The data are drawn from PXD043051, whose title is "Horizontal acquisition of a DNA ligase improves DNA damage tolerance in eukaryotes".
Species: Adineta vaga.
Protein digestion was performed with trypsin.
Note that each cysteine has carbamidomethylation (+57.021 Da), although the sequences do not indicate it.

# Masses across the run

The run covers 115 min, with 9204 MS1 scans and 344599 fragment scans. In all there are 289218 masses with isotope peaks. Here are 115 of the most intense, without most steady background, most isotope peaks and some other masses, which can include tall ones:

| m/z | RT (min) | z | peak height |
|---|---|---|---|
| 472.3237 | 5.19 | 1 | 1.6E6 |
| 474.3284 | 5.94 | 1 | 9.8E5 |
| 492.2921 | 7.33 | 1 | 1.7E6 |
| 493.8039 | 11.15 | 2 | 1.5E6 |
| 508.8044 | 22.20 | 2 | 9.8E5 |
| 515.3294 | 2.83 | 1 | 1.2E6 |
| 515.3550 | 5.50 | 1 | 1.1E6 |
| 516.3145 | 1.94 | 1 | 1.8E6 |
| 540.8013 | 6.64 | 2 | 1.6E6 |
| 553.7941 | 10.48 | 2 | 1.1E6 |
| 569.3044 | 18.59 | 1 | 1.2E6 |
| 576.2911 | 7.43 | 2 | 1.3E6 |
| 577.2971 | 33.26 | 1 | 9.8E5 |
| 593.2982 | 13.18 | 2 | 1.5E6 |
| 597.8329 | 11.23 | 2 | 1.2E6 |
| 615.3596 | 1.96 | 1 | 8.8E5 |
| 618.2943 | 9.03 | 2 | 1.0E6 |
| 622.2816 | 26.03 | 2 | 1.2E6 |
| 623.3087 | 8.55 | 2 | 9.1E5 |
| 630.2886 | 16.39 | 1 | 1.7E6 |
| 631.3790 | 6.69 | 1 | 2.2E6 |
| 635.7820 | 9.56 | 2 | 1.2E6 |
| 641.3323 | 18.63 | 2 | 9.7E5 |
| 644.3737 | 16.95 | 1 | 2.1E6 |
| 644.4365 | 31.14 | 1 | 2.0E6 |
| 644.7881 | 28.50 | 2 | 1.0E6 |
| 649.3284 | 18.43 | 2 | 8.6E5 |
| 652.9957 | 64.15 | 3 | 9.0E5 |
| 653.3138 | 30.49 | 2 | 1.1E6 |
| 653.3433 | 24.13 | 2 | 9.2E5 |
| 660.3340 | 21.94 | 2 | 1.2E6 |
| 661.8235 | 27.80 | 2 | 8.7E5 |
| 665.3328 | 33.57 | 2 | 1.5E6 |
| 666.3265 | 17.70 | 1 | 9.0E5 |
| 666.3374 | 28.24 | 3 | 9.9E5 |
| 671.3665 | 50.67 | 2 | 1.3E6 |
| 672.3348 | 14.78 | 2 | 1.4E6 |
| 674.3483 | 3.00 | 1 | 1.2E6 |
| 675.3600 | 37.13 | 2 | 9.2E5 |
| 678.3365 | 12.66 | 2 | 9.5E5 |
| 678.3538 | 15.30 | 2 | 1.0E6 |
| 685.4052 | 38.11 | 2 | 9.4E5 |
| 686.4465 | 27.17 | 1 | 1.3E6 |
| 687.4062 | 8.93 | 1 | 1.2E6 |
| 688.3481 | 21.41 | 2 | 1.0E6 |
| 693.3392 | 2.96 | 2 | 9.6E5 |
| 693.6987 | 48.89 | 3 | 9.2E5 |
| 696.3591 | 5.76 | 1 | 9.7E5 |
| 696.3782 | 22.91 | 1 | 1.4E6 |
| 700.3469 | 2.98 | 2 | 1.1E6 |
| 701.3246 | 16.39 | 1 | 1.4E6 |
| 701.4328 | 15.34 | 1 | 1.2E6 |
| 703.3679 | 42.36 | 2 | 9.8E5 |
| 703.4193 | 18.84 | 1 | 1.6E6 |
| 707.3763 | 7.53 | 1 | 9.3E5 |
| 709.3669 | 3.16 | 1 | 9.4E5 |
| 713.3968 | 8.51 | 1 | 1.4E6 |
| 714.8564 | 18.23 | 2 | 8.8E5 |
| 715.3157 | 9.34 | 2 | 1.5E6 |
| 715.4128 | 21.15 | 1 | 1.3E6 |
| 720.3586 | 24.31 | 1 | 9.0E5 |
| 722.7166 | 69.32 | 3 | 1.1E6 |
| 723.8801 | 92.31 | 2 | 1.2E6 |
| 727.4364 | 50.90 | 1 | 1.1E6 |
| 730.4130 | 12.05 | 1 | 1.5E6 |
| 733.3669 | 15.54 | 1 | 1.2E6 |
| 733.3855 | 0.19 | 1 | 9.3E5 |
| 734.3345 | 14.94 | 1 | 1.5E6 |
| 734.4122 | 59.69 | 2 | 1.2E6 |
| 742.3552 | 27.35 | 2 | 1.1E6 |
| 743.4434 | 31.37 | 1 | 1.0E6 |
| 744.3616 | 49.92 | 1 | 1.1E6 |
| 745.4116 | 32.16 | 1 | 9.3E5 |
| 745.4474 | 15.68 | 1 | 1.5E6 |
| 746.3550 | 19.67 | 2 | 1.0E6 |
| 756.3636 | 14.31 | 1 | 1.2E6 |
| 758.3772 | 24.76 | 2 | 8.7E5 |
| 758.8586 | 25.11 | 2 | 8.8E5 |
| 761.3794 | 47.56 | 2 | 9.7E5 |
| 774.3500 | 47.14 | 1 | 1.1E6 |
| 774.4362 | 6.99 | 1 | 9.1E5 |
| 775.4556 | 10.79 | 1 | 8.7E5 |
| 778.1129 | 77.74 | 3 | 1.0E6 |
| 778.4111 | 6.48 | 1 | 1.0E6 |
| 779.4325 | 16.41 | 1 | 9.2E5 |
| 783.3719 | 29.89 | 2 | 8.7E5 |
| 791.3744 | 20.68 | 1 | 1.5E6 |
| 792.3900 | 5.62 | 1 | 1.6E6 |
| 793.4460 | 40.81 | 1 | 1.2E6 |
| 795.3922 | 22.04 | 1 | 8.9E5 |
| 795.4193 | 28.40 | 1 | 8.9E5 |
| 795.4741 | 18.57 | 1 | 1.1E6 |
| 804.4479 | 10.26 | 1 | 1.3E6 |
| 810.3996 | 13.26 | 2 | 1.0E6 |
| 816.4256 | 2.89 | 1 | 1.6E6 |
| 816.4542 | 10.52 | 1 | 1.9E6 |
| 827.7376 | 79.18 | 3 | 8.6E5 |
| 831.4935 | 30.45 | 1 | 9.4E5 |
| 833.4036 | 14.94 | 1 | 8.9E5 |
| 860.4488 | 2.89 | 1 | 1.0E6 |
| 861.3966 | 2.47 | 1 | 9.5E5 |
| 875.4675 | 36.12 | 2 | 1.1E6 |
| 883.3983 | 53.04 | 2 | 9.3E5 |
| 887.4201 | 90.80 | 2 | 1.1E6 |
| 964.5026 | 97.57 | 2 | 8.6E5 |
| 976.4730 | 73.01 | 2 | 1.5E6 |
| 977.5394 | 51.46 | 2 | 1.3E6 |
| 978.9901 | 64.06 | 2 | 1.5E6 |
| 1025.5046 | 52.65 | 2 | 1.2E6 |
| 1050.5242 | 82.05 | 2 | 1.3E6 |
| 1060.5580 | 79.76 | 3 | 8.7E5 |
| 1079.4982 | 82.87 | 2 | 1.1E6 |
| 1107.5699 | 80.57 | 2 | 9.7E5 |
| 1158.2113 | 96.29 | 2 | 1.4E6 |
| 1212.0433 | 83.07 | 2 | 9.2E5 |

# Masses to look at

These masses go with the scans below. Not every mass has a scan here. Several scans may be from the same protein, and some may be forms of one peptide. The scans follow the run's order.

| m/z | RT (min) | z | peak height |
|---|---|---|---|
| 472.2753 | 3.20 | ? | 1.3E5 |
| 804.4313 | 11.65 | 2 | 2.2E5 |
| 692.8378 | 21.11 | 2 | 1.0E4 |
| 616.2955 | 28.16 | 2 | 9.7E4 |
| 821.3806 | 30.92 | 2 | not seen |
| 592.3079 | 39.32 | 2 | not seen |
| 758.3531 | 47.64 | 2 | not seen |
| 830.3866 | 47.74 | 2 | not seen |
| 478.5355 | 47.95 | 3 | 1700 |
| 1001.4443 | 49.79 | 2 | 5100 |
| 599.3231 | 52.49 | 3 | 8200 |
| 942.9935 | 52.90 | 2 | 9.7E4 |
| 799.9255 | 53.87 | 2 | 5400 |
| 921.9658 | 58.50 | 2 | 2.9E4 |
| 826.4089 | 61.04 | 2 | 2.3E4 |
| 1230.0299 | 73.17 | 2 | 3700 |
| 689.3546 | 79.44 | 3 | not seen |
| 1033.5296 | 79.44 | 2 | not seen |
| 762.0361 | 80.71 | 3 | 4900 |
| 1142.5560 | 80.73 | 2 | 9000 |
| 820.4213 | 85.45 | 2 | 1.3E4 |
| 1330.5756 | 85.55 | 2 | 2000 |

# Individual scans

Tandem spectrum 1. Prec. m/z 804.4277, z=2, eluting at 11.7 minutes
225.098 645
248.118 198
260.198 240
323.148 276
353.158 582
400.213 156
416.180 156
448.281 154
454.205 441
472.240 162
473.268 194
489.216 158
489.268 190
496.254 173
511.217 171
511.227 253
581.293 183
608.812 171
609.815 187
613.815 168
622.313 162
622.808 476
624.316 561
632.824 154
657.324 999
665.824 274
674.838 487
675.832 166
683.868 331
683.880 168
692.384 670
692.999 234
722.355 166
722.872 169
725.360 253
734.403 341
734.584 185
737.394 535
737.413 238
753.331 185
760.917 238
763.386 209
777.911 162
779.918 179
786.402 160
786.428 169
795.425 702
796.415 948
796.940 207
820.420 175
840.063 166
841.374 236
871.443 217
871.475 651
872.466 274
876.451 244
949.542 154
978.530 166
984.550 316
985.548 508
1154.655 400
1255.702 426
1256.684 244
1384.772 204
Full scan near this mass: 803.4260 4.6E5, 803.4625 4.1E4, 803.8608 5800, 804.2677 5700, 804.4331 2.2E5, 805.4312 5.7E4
Possible peptides:
1. SHQTGIIHSQATSIK (99%)
Annotated peaks: 225.10 is b2+; 260.20 is y2+; 353.16 is b3+; 448.28 is y4+; 454.21 is b4+; 472.24 is b9-H2O++; 511.23 is b5+; 622.31 is b12-H2O++; 622.81 is b12-NH3++; 624.32 is b6+; 665.82 is b13-H2O++; 674.84 is b13++; 683.87 is y13-NH3++; 692.38 is y13++; 722.87 is b14-NH3++; 734.40 is y7+; 737.39 is b7+; 760.92 is y14++; 795.43 is parent-H2O++; 871.48 is y8+; 984.55 is y9+; 1154.66 is y11+; 1255.70 is y12+

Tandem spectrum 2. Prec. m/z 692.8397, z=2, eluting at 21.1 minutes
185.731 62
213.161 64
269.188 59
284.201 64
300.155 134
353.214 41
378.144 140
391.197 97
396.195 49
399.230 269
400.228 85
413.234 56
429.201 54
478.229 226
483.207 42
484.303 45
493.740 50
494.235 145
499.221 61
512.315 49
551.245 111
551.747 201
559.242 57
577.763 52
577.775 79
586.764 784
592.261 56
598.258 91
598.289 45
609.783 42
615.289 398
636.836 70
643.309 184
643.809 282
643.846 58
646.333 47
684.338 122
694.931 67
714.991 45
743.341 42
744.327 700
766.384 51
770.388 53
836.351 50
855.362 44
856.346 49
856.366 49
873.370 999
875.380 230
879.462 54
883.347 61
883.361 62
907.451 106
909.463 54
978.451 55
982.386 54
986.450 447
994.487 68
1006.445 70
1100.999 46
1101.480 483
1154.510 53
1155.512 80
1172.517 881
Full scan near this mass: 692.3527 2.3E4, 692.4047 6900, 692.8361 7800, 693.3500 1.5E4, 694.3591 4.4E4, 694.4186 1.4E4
Possible peptides:
1. VIADIEEHSESR (99%)
Annotated peaks: 213.16 is b2+; 284.20 is b3+; 300.16 is internal-IAD; 391.20 is y3+; 399.23 is b4+; 429.20 is internal-ADIE; 478.23 is y4+; 493.74 is y8++; 512.32 is b5+; 551.25 is y9++; 577.76 is y10-H2O++; 586.76 is y10++; 598.26 is y5-NH3+; 615.29 is y5+; 643.31 is y11++; 643.81 is y11++ isotope; 684.34 is parent-NH3++; 744.33 is y6+; 770.39 is b7+; 855.36 is y7-H2O+; 856.35 is y7-NH3+; 873.37 is y7+; 879.46 is a8+; 907.45 is b8+; 986.45 is y8+; 994.49 is b9+; 1101.48 is y9+; 1154.51 is y10-H2O+; 1155.51 is y10-NH3+; 1172.52 is y10+

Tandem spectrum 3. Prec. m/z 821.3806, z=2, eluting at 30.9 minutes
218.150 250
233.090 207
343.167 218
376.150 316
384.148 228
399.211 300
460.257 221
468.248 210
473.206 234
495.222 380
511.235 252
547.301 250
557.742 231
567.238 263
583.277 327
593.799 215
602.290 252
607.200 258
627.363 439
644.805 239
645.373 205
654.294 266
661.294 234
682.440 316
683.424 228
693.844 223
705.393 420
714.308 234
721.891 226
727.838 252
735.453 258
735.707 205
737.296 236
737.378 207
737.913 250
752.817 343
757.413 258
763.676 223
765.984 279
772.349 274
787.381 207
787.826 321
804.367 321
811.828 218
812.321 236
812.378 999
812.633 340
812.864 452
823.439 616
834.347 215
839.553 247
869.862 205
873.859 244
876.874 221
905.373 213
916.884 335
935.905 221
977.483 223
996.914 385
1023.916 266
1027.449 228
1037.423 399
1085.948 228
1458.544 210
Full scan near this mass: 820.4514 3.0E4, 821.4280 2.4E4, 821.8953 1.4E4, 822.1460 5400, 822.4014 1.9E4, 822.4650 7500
Possible peptides:
1. AYGESVHDQWSYAK as its M+1 isotope (25%)
2. anything else (75%)
Annotated peaks: 218.15 is y2+; 468.25 is y4+

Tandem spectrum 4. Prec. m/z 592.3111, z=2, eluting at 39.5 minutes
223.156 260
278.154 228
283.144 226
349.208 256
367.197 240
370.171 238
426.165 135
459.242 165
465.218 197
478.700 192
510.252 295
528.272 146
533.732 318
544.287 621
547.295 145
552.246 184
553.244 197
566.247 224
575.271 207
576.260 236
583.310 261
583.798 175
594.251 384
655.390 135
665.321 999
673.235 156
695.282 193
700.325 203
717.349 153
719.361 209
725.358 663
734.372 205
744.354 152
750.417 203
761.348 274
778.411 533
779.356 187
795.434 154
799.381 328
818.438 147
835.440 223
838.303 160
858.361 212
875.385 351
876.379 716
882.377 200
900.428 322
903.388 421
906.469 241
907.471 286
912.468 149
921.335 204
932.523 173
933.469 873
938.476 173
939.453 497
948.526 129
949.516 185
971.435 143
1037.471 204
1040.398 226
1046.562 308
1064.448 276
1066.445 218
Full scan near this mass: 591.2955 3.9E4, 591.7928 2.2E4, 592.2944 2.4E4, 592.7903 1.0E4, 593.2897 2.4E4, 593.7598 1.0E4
Possible peptides:
1. HLDEGLLQMK (95%)
Annotated peaks: 223.16 is a2+; 278.15 is y2+; 510.25 is b9-H2O++; 552.25 is b5+; 583.31 is parent-H2O++; 583.80 is parent-NH3++; 665.32 is b6+; 750.42 is a7+; 778.41 is b7+; 818.44 is y7+; 906.47 is b8+; 933.47 is y8+; 1046.56 is y9+

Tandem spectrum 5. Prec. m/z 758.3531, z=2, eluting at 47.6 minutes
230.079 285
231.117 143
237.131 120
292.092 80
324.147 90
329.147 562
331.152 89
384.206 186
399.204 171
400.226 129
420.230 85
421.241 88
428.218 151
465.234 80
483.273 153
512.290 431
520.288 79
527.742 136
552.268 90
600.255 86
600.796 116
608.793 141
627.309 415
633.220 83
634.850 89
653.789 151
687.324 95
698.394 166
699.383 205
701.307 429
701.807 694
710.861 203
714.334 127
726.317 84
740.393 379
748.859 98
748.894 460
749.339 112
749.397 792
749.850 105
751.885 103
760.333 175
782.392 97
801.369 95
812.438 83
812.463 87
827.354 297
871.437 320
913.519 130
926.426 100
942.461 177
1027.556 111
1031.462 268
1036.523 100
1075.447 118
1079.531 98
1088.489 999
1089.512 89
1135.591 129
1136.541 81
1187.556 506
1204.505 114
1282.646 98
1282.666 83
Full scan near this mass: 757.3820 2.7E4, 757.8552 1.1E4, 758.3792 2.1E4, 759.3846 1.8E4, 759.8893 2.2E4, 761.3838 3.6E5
Possible peptides:
1. NDVVGCMIDLHDK (99%)
Annotated peaks: 230.08 is b2+; 329.15 is b3+; 399.20 is y3+; 428.22 is b4+; 512.29 is y4+; 627.31 is y5+; 740.39 is y6+; 749.34 is parent-H2O++; 749.85 is parent-NH3++; 871.44 is y7+; 1031.46 is y8+; 1088.49 is y9+; 1187.56 is y10+

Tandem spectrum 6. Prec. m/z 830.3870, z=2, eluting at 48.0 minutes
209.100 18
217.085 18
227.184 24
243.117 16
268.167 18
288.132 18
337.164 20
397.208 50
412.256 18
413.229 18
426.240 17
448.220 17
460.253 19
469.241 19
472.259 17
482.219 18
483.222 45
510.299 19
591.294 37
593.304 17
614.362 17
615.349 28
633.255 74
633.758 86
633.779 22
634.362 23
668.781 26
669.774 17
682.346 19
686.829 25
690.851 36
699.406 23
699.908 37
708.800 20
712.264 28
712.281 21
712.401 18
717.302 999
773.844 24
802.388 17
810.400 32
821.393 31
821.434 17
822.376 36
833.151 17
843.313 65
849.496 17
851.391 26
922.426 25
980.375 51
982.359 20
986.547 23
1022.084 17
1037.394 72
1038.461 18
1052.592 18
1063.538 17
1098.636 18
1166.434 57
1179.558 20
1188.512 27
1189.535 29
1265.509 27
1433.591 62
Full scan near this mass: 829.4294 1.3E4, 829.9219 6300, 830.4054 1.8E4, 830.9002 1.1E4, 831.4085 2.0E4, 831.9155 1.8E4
Possible peptides:
1. IIPAVEGHMDDCFR (99%)
Annotated peaks: 268.17 is internal-PAV; 397.21 is internal-PAVE; 482.22 is y3+; 591.29 is internal-PAVEGH; 633.26 is y10++; 633.76 is y10++ isotope; 668.78 is y11++; 708.80 is y12-NH3++; 712.26 is y5+; 717.30 is y12++; 773.84 is y13++; 821.39 is parent-H2O++; 843.31 is y6+; 980.38 is y7+; 1037.39 is y8+; 1063.54 is b10+; 1166.43 is y9+; 1265.51 is y10+; 1433.59 is y12+
Another precursor seems to contribute: GVMAIEHADFEGVER, charge 2, m/z 830.40; its peaks: 460.25 is y4+; 472.26 is b5+; 851.39 is y7+; 922.43 is y8+

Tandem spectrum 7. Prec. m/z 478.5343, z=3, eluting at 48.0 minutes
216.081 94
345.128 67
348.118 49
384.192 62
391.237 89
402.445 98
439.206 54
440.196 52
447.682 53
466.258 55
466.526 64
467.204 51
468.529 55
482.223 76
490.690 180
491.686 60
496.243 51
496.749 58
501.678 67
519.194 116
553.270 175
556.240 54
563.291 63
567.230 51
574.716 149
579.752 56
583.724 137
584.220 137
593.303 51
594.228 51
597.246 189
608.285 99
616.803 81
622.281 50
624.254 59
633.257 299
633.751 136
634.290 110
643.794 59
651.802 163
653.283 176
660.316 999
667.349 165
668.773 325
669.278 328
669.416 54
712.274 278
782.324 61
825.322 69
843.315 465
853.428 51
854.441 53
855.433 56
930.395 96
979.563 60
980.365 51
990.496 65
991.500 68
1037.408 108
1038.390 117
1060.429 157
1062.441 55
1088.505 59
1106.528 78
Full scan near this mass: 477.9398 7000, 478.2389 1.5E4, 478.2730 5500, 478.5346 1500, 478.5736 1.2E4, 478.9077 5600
Compared with scan 6, the neutral mass is about 226.18 Da lighter. Shared peaks include scan 6's y3+, y5+, y6+, y7+, y8+, y10++ and y11++.
Possible peptides:
1. PAVEGHMDDCFR (99%)
Annotated peaks: 482.22 is y3+; 490.69 is y7++; 519.19 is y8++; 574.72 is y9-H2O++; 583.72 is y9++; 597.25 is y4+; 624.25 is y10-H2O++; 633.26 is y10++; 668.77 is y11++; 669.28 is y11++ isotope; 712.27 is y5+; 843.32 is y6+; 980.37 is y7+; 1037.41 is y8+

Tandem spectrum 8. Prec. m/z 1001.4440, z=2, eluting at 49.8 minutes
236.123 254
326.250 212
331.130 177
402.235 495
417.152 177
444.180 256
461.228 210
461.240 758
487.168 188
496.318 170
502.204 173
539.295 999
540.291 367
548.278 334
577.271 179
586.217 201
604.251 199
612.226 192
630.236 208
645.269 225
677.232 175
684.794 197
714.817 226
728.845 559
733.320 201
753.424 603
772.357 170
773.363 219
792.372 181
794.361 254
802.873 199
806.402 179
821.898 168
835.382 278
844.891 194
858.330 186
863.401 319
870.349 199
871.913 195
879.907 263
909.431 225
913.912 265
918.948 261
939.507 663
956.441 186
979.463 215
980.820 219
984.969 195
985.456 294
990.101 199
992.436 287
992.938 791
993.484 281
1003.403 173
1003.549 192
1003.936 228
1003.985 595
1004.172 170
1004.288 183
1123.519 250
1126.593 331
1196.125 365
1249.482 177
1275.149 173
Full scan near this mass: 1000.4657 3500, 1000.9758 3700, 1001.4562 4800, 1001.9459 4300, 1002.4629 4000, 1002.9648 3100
Possible peptides:
1. EDAQGESCWWTIHPASK (90%)
Annotated peaks: 402.24 is y4+; 444.18 is b4+; 539.30 is y5+; 612.23 is b6-H2O+; 630.24 is b6+; 753.42 is y7+; 835.38 is y14-NH3++; 939.51 is y8+; 992.44 is parent-H2O++; 992.94 is parent-NH3++; 1249.48 is b10+

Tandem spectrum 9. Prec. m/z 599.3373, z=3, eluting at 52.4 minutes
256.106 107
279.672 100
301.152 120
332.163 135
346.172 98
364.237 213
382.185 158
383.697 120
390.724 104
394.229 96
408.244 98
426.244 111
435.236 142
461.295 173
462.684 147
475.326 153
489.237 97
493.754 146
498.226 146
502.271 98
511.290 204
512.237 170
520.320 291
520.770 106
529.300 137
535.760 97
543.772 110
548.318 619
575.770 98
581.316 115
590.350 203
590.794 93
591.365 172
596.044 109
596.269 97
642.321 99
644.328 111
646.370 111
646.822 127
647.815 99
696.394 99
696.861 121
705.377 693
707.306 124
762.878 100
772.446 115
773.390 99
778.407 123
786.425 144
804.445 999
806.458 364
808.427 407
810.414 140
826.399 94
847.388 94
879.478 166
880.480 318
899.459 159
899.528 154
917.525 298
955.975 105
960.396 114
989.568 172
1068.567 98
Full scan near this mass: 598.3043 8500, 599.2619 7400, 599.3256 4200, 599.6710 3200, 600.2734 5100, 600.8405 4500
Possible peptides:
1. SPHLIPYAIVDDSIKK (99%)
Annotated peaks: 364.24 is internal-HLI; 435.24 is b4+; 475.33 is y4+; 520.32 is a5+; 548.32 is b5+; 590.35 is y5+; 705.38 is y6+; 786.43 is y7-H2O+; 804.45 is y7+; 806.46 is y14++; 808.43 is b7+; 879.48 is b8+; 899.53 is y8-H2O+; 917.53 is y8+

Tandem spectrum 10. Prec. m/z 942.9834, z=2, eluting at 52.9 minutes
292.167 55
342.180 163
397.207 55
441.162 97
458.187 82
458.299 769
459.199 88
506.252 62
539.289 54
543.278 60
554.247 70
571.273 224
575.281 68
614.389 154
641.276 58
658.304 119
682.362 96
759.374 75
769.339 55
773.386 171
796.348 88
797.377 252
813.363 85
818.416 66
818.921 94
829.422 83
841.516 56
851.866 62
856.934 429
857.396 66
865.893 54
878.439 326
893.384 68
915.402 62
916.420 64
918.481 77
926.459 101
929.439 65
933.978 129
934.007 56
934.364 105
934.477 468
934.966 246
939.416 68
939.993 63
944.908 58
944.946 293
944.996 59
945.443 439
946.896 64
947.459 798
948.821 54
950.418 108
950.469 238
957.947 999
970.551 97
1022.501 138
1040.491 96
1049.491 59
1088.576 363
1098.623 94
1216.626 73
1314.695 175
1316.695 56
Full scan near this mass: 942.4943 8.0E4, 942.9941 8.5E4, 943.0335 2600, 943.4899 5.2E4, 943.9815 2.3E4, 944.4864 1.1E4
Possible peptides: unidentified

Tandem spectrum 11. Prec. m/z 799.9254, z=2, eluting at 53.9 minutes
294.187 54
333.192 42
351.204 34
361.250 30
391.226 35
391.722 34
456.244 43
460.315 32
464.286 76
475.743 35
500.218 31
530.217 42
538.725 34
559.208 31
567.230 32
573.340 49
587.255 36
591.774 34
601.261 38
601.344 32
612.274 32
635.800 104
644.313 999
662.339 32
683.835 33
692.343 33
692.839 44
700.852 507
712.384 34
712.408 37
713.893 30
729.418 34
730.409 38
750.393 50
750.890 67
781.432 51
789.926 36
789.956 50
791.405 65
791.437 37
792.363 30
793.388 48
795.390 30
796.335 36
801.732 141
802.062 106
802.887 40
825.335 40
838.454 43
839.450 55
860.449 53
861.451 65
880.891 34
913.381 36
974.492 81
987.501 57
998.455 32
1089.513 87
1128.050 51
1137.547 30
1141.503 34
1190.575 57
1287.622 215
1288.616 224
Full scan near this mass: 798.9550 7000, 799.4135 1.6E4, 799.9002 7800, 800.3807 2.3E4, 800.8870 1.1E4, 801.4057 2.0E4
Possible peptides:
1. VLLPSDNMQHIGFK (99%)
Annotated peaks: 294.19 is y2+; 333.19 is y3-H2O+; 351.20 is y3+; 464.29 is y4+; 601.34 is y5+; 712.38 is y6-NH3+; 729.42 is y6+; 750.39 is y13++; 750.89 is y13++ isotope; 791.41 is parent-NH3++; 860.45 is y7+; 974.49 is y8+; 1089.51 is y9+; 1288.62 is b12-NH3+

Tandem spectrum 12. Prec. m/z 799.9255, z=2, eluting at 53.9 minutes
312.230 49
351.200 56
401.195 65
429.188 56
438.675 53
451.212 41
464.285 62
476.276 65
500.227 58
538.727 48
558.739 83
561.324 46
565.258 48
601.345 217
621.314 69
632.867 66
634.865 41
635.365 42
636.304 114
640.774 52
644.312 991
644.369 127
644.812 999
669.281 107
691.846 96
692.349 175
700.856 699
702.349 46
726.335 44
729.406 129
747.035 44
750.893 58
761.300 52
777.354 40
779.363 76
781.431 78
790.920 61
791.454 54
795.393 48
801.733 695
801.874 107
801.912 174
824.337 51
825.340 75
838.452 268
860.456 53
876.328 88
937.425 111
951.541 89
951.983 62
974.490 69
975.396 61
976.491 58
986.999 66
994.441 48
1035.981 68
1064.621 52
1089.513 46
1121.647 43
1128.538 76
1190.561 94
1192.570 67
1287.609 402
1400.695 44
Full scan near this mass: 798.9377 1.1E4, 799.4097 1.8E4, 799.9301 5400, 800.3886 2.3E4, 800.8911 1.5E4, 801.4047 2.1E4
The same precursor as scan 11 and at about the same time. Recurring here: scan 11's y3+, y4+, y5+, y6+, y7+, y8+ and y9+.
Possible peptides:
1. VLLPSDNMQHIGFK (99%)
Annotated peaks: 351.20 is y3+; 464.29 is y4+; 601.35 is y5+; 644.81 is b12-NH3++; 729.41 is y6+; 790.92 is parent-H2O++; 860.46 is y7+; 974.49 is y8+; 1089.51 is y9+

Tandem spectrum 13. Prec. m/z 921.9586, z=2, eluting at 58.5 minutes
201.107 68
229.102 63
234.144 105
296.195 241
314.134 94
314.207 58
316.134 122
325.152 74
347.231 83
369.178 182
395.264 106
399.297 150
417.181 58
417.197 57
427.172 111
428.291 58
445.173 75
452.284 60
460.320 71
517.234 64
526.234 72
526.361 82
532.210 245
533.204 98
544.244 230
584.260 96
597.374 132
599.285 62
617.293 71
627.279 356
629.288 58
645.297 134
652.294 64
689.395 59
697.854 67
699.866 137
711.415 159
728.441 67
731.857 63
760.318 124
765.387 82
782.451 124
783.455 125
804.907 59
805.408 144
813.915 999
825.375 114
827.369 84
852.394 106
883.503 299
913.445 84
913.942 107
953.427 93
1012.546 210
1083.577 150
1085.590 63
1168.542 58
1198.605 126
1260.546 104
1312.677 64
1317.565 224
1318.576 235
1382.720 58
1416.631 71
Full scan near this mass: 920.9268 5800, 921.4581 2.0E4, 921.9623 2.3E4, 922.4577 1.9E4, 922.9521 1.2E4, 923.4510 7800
Possible peptides:
1. TDPMSIDAETANHLLSK (90%)
Annotated peaks: 201.11 is internal-PM-CO; 229.10 is internal-PM; 234.14 is y2+; 314.13 is b3+; 314.21 is internal-LLS; 316.13 is internal-PMS; 347.23 is y3+; 417.18 is a4+; 427.17 is b4-H2O+; 445.17 is b4+; 460.32 is y4+; 532.21 is b5+; 544.24 is internal-PMSID; 597.37 is y5+; 617.29 is a6+; 627.28 is b6-H2O+; 645.30 is b6+; 699.87 is y13++; 711.42 is y6+; 760.32 is b7+; 765.39 is y14++; 782.45 is y7+; 783.46 is y7+ isotope; 804.91 is y15-H2O++; 805.41 is y15-NH3++; 813.92 is y15++; 883.50 is y8+; 913.45 is parent-NH3++; 913.94 is parent-NH3++ isotope; 1012.55 is y9+; 1083.58 is y10+; 1198.61 is y11+

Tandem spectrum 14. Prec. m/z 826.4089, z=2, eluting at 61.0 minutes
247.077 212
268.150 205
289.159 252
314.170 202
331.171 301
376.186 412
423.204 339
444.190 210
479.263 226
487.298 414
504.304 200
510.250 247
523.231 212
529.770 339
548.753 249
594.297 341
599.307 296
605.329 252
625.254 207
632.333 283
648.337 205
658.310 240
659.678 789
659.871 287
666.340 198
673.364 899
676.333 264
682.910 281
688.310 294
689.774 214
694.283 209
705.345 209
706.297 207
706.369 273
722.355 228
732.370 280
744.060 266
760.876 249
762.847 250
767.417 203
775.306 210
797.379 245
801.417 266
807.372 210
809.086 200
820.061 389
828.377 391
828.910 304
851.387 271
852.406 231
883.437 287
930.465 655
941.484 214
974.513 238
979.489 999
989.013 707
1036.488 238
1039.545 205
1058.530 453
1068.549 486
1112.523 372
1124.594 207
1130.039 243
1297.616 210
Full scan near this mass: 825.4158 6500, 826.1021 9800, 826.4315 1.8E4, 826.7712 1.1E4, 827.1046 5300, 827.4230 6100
Possible peptides:
1. DIFFAQEQGEVVNR (99%)
Annotated peaks: 289.16 is y2+; 376.19 is b3+; 479.26 is internal-IFFA; 487.30 is y4+; 529.77 is y9++; 594.30 is b5+; 599.31 is y5-NH3+; 673.36 is y6+; 722.36 is b6+; 801.42 is y7+; 851.39 is b7+; 930.47 is y8+; 1036.49 is b9+; 1058.53 is y9+; 1112.52 is y10-NH3+

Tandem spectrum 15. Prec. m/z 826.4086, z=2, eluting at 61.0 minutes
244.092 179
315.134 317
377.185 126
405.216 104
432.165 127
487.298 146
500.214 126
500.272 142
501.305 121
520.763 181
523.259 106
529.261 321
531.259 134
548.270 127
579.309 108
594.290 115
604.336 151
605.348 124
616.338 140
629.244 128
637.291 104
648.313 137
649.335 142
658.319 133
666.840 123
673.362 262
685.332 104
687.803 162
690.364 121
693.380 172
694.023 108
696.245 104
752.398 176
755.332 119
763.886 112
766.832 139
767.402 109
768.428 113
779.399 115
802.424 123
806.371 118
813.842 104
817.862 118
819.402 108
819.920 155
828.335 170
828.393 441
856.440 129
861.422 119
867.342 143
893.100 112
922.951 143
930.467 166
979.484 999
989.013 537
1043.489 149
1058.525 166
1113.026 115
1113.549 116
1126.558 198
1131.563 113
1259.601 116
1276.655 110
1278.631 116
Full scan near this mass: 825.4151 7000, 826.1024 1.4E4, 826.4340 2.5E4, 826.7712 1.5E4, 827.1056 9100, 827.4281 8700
The same precursor as scan 14 and at about the same time. Recurring here: that scan's b5+, y4+, y6+, y8+ and y9+.
Possible peptides:
1. DIFFAQEQGEVVNR (90%)
Annotated peaks: 487.30 is y4+; 520.76 is y9-H2O++; 523.26 is b4+; 594.29 is b5+; 616.34 is y5+; 673.36 is y6+; 930.47 is y8+; 1058.53 is y9+; 1259.60 is y11-NH3+

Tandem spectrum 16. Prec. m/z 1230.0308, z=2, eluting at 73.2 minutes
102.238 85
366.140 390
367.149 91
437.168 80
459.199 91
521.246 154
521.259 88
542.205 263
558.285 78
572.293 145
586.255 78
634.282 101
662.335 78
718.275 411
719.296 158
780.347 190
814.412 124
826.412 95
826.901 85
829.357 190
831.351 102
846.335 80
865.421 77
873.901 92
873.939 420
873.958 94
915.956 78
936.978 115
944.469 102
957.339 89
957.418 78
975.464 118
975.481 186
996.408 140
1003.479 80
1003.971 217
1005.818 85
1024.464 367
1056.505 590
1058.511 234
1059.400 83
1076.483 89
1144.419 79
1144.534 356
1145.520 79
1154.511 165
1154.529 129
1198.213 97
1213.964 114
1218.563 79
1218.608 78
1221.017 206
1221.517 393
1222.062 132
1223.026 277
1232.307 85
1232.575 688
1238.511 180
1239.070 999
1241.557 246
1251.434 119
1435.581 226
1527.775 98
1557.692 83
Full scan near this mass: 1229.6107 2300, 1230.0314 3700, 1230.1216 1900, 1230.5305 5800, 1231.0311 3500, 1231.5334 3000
Possible peptides:
1. YFTSCGLQEGYEPFCVNMTR (90%)
Annotated peaks: 521.25 is y4+; 780.35 is y6+; 829.36 is b7+; 957.42 is b8+; 1024.46 is y8+; 1221.02 is parent-H2O++; 1221.52 is parent-NH3++; 1435.58 is b12+

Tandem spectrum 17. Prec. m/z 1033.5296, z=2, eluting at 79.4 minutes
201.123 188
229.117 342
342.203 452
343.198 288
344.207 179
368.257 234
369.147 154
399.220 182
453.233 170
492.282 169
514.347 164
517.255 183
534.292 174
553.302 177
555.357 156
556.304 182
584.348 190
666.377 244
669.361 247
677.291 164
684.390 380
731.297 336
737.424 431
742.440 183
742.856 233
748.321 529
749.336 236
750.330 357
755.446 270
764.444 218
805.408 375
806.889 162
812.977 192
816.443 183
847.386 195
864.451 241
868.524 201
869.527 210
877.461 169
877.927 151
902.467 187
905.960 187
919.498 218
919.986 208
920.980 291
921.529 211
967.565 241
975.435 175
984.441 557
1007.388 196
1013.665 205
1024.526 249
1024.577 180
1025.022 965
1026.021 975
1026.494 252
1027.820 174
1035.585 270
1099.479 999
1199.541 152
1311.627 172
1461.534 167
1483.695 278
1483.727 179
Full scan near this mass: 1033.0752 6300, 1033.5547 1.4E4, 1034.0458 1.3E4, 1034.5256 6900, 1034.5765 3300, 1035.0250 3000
Possible peptides:
1. DLLLQTALVDHVACMRPN (99%)
Annotated peaks: 201.12 is a2+; 229.12 is b2+; 342.20 is b3+; 343.20 is internal-LQT; 399.22 is internal-ALVD; 517.26 is y4+; 666.38 is b6-H2O+; 677.29 is y5+; 684.39 is b6+; 731.30 is y6-NH3+; 737.42 is b7-H2O+; 748.32 is y6+; 847.39 is y7+; 868.52 is b8+; 869.53 is b8+ isotope; 967.57 is b9+; 984.44 is y8+; 1024.53 is parent-H2O++; 1025.02 is parent-NH3++; 1099.48 is y9+; 1311.63 is y11+; 1483.73 is y13+

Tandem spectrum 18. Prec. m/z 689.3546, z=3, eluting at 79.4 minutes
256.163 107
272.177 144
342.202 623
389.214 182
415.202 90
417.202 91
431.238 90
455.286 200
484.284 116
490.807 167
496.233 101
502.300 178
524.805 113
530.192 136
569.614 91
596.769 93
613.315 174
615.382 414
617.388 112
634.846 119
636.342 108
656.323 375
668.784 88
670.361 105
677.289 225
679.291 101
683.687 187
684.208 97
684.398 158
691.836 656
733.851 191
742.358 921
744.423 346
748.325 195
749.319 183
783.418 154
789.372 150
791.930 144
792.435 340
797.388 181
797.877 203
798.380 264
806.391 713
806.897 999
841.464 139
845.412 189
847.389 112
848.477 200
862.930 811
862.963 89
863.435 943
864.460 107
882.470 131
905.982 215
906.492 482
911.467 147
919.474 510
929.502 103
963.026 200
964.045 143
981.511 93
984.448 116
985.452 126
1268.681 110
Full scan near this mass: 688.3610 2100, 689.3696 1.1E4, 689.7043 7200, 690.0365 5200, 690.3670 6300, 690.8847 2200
The same neutral mass as scan 17, at another charge and at about the same time. Recurring here: that scan's b3+, b6+, y5+, y6+, y7+ and y8+.
Possible peptides:
1. DLLLQTALVDHVACMRPN (99%)
Annotated peaks: 342.20 is b3+; 455.29 is b4+; 613.32 is y16+++; 656.32 is y11++; 677.29 is y5+; 683.69 is parent-NH3+++; 684.40 is b6+; 691.84 is y12++; 733.85 is y13-NH3++; 742.36 is y13++; 748.33 is y6+; 797.39 is y14-H2O++; 797.88 is y14-NH3++; 798.38 is y14-NH3++ isotope; 806.39 is y14++; 806.90 is y14++ isotope; 847.39 is y7+; 862.93 is y15++; 863.44 is y15++ isotope; 919.47 is y16++; 984.45 is y8+; 985.45 is y8+ isotope

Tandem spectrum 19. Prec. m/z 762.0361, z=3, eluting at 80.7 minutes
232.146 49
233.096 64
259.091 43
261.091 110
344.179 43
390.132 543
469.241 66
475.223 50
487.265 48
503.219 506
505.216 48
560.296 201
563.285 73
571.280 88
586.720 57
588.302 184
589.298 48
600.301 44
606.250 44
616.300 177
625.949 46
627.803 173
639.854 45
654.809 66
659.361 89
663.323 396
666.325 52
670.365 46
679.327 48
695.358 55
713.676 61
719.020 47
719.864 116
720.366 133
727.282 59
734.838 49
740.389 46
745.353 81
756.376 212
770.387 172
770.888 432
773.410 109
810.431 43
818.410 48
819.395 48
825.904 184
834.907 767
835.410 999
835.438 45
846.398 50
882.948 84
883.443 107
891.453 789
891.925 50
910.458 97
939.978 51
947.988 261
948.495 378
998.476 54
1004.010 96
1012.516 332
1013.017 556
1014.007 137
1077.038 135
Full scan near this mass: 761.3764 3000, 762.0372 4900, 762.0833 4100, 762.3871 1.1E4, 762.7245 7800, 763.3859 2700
Possible peptides:
1. MEELIETLAENTHNVWAAGR (99%)
Annotated peaks: 233.10 is a2+; 259.09 is internal-EE; 261.09 is b2+; 390.13 is b3+; 475.22 is a4+; 503.22 is b4+; 560.30 is y5+; 563.29 is y10++; 616.30 is b5+; 627.80 is y11++; 654.81 is y12-NH3++; 659.36 is y6+; 663.32 is y12++; 719.86 is y13++; 720.37 is y13++ isotope; 745.35 is b6+; 756.38 is parent-NH3+++; 770.39 is y14++; 773.41 is y7+; 825.90 is y15-H2O++; 834.91 is y15++; 835.41 is y15++ isotope; 846.40 is b7+; 882.95 is y16-NH3++; 883.44 is y16-NH3++ isotope; 891.45 is y16++; 910.46 is y8+; 947.99 is y17++; 948.50 is y17++ isotope; 1004.01 is y18-NH3++; 1012.52 is y18++; 1013.02 is y18++ isotope; 1077.04 is y19++

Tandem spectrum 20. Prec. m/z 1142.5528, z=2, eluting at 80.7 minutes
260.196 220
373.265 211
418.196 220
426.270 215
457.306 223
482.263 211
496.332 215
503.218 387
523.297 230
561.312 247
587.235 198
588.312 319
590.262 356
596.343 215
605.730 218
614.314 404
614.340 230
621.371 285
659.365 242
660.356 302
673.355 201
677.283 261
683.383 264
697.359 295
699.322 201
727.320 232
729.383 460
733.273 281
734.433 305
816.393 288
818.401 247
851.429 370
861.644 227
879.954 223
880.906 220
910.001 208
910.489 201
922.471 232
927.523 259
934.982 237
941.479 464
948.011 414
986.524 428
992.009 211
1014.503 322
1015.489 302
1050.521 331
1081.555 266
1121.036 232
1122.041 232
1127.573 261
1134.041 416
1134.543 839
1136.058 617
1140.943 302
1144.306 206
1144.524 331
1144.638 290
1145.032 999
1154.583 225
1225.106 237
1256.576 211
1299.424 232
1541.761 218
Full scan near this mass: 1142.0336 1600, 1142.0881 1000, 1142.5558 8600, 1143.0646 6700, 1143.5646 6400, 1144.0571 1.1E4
Possible peptides:
1. MEELIETLAENTHNVWAAGR (60%)
2. anything else (40%)
Annotated peaks: 503.22 is b4+; 659.37 is y6+; 727.32 is b6-H2O+; 941.48 is b8-H2O+; 948.01 is y17++; 1134.04 is parent-NH3++; 1134.54 is parent-NH3++ isotope; 1256.58 is b11-NH3+

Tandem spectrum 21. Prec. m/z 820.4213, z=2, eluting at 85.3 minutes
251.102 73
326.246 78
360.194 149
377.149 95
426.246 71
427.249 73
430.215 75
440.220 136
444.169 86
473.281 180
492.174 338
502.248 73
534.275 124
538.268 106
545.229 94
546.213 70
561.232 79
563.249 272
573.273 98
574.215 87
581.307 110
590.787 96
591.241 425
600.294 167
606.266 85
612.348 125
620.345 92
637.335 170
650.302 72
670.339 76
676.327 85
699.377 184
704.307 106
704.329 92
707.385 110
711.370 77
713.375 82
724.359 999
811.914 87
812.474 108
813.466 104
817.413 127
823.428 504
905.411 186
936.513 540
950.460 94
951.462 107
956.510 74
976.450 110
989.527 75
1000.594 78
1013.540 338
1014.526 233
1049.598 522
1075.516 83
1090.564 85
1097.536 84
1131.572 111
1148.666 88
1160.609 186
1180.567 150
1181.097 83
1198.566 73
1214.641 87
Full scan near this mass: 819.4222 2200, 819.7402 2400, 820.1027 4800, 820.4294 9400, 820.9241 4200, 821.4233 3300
Possible peptides:
1. FNDDVILVSVFSER (99%)
Annotated peaks: 326.25 is internal-VIL; 377.15 is b3+; 492.17 is b4+; 538.27 is y4+; 563.25 is a5+; 574.22 is b5-NH3+; 591.24 is b5+; 637.34 is y5+; 676.33 is a6+; 704.33 is b6+; 724.36 is y6+; 811.91 is parent-NH3++; 817.41 is b7+; 823.43 is y7+; 936.51 is y8+; 1049.60 is y9+; 1148.67 is y10+

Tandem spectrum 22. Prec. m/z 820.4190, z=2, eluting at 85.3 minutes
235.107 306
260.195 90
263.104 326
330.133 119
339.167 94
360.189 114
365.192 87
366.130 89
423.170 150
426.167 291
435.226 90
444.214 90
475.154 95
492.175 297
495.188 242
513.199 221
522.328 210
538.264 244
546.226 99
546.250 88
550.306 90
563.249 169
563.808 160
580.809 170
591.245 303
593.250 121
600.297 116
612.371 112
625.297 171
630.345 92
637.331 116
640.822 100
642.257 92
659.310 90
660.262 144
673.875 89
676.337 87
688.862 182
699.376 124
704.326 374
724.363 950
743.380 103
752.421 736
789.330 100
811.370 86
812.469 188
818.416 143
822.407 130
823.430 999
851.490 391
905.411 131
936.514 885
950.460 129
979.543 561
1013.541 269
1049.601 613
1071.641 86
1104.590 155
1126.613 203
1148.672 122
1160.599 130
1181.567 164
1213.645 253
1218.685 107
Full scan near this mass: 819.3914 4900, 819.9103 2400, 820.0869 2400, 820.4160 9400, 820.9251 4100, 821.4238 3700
Same precursor as scan 21 and at about the same time. Recurring here: that scan's b6+, y4+, y5+, y6+, y7+, y8+, y9+ and y10+.
Possible peptides:
1. FNDDVILVSVFSER (99%)
Annotated peaks: 330.13 is internal-DDV; 475.15 is b4-NH3+; 492.18 is b4+; 538.26 is y4+; 563.25 is a5+; 591.25 is b5+; 637.33 is y5+; 704.33 is b6+; 724.36 is y6+; 823.43 is y7+; 936.51 is y8+; 1049.60 is y9+; 1148.67 is y10+

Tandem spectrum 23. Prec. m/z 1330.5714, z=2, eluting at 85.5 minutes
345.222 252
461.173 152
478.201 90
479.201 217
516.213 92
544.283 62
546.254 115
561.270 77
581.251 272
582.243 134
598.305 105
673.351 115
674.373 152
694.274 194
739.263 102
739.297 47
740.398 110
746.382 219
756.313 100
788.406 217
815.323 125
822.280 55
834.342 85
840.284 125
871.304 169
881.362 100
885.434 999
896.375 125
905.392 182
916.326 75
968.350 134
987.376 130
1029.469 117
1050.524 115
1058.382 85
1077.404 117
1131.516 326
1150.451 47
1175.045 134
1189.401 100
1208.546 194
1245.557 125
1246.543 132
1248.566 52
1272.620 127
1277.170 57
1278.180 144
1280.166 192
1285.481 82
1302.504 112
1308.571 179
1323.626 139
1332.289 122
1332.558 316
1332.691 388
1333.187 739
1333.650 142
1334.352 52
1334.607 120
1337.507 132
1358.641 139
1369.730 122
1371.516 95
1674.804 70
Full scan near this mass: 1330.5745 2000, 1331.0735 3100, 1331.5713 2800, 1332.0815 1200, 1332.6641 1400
Possible peptides:
1. QDAYMFCASDLLENMPDQEGVAR (90%)
Annotated peaks: 345.22 is y3+; 461.17 is b4-NH3+; 478.20 is b4+; 739.26 is b6-NH3+; 756.31 is b6+; 916.33 is b7+; 987.38 is b8+; 1245.56 is y11+; 1285.48 is b11-NH3+; 1302.50 is b11+; 1358.64 is y12+

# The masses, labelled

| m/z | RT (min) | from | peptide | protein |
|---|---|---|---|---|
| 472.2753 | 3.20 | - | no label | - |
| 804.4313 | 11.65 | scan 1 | SHQTGIIHSQATSIK | a variant or close relative of Ryanodine receptor (A0A814YY33) |
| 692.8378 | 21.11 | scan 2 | VIADIEEHSESR | a variant or close relative of Ryanodine receptor (A0A814YY33) |
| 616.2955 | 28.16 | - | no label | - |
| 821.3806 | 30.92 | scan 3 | AYGESVHDQWSYAK as its M+1 isotope (only a guess) | a variant or close relative of Ryanodine receptor (A0A814YY33), if the peptide is right |
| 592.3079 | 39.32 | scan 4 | HLDEGLLQMK | Ryanodine receptor (A0A814YY33) |
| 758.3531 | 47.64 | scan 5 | NDVVGCMIDLHDK | Ryanodine receptor (A0A814YY33) |
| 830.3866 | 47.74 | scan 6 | IIPAVEGHMDDCFR | Ryanodine receptor (A0A814YY33) |
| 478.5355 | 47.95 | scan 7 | PAVEGHMDDCFR | Ryanodine receptor (A0A814YY33) |
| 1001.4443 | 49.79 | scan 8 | EDAQGESCWWTIHPASK | Ryanodine receptor (A0A814YY33) |
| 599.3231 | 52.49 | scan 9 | SPHLIPYAIVDDSIKK | Ryanodine receptor (A0A814YY33) |
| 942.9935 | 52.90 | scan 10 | no label | - |
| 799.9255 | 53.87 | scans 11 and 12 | VLLPSDNMQHIGFK | a variant or close relative of Ryanodine receptor (A0A814YY33) |
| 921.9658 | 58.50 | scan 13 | TDPMSIDAETANHLLSK | Ryanodine receptor (A0A814YY33) |
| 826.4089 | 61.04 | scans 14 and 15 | DIFFAQEQGEVVNR | a variant or close relative of Ryanodine receptor (A0A814YY33) |
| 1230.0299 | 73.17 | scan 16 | YFTSCGLQEGYEPFCVNMTR | Ryanodine receptor (A0A814YY33) |
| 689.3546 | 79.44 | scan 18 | DLLLQTALVDHVACMRPN | Ryanodine receptor (A0A814YY33) |
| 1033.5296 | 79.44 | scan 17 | DLLLQTALVDHVACMRPN | Ryanodine receptor (A0A814YY33) |
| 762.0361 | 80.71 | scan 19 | MEELIETLAENTHNVWAAGR | Ryanodine receptor (A0A814YY33) |
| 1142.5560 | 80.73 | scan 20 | MEELIETLAENTHNVWAAGR (uncertain) | Ryanodine receptor (A0A814YY33), if the peptide is right |
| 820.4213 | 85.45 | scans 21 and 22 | FNDDVILVSVFSER | Ryanodine receptor (A0A814YY33) |
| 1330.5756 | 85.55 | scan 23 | QDAYMFCASDLLENMPDQEGVAR | a variant or close relative of Ryanodine receptor (A0A814YY33) |

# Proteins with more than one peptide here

- Scans 1, 2, 4, 5, 6, 7, 8, 9, 11, 12, 13, 14, 15, 16, 17, 18, 19, 21, 22 and 23: 16 peptides of Ryanodine receptor (EDS130_LOCUS27153, A0A814YY33, Adineta ricciae) or of its close relatives. Scans 3 and 20 may belong here too.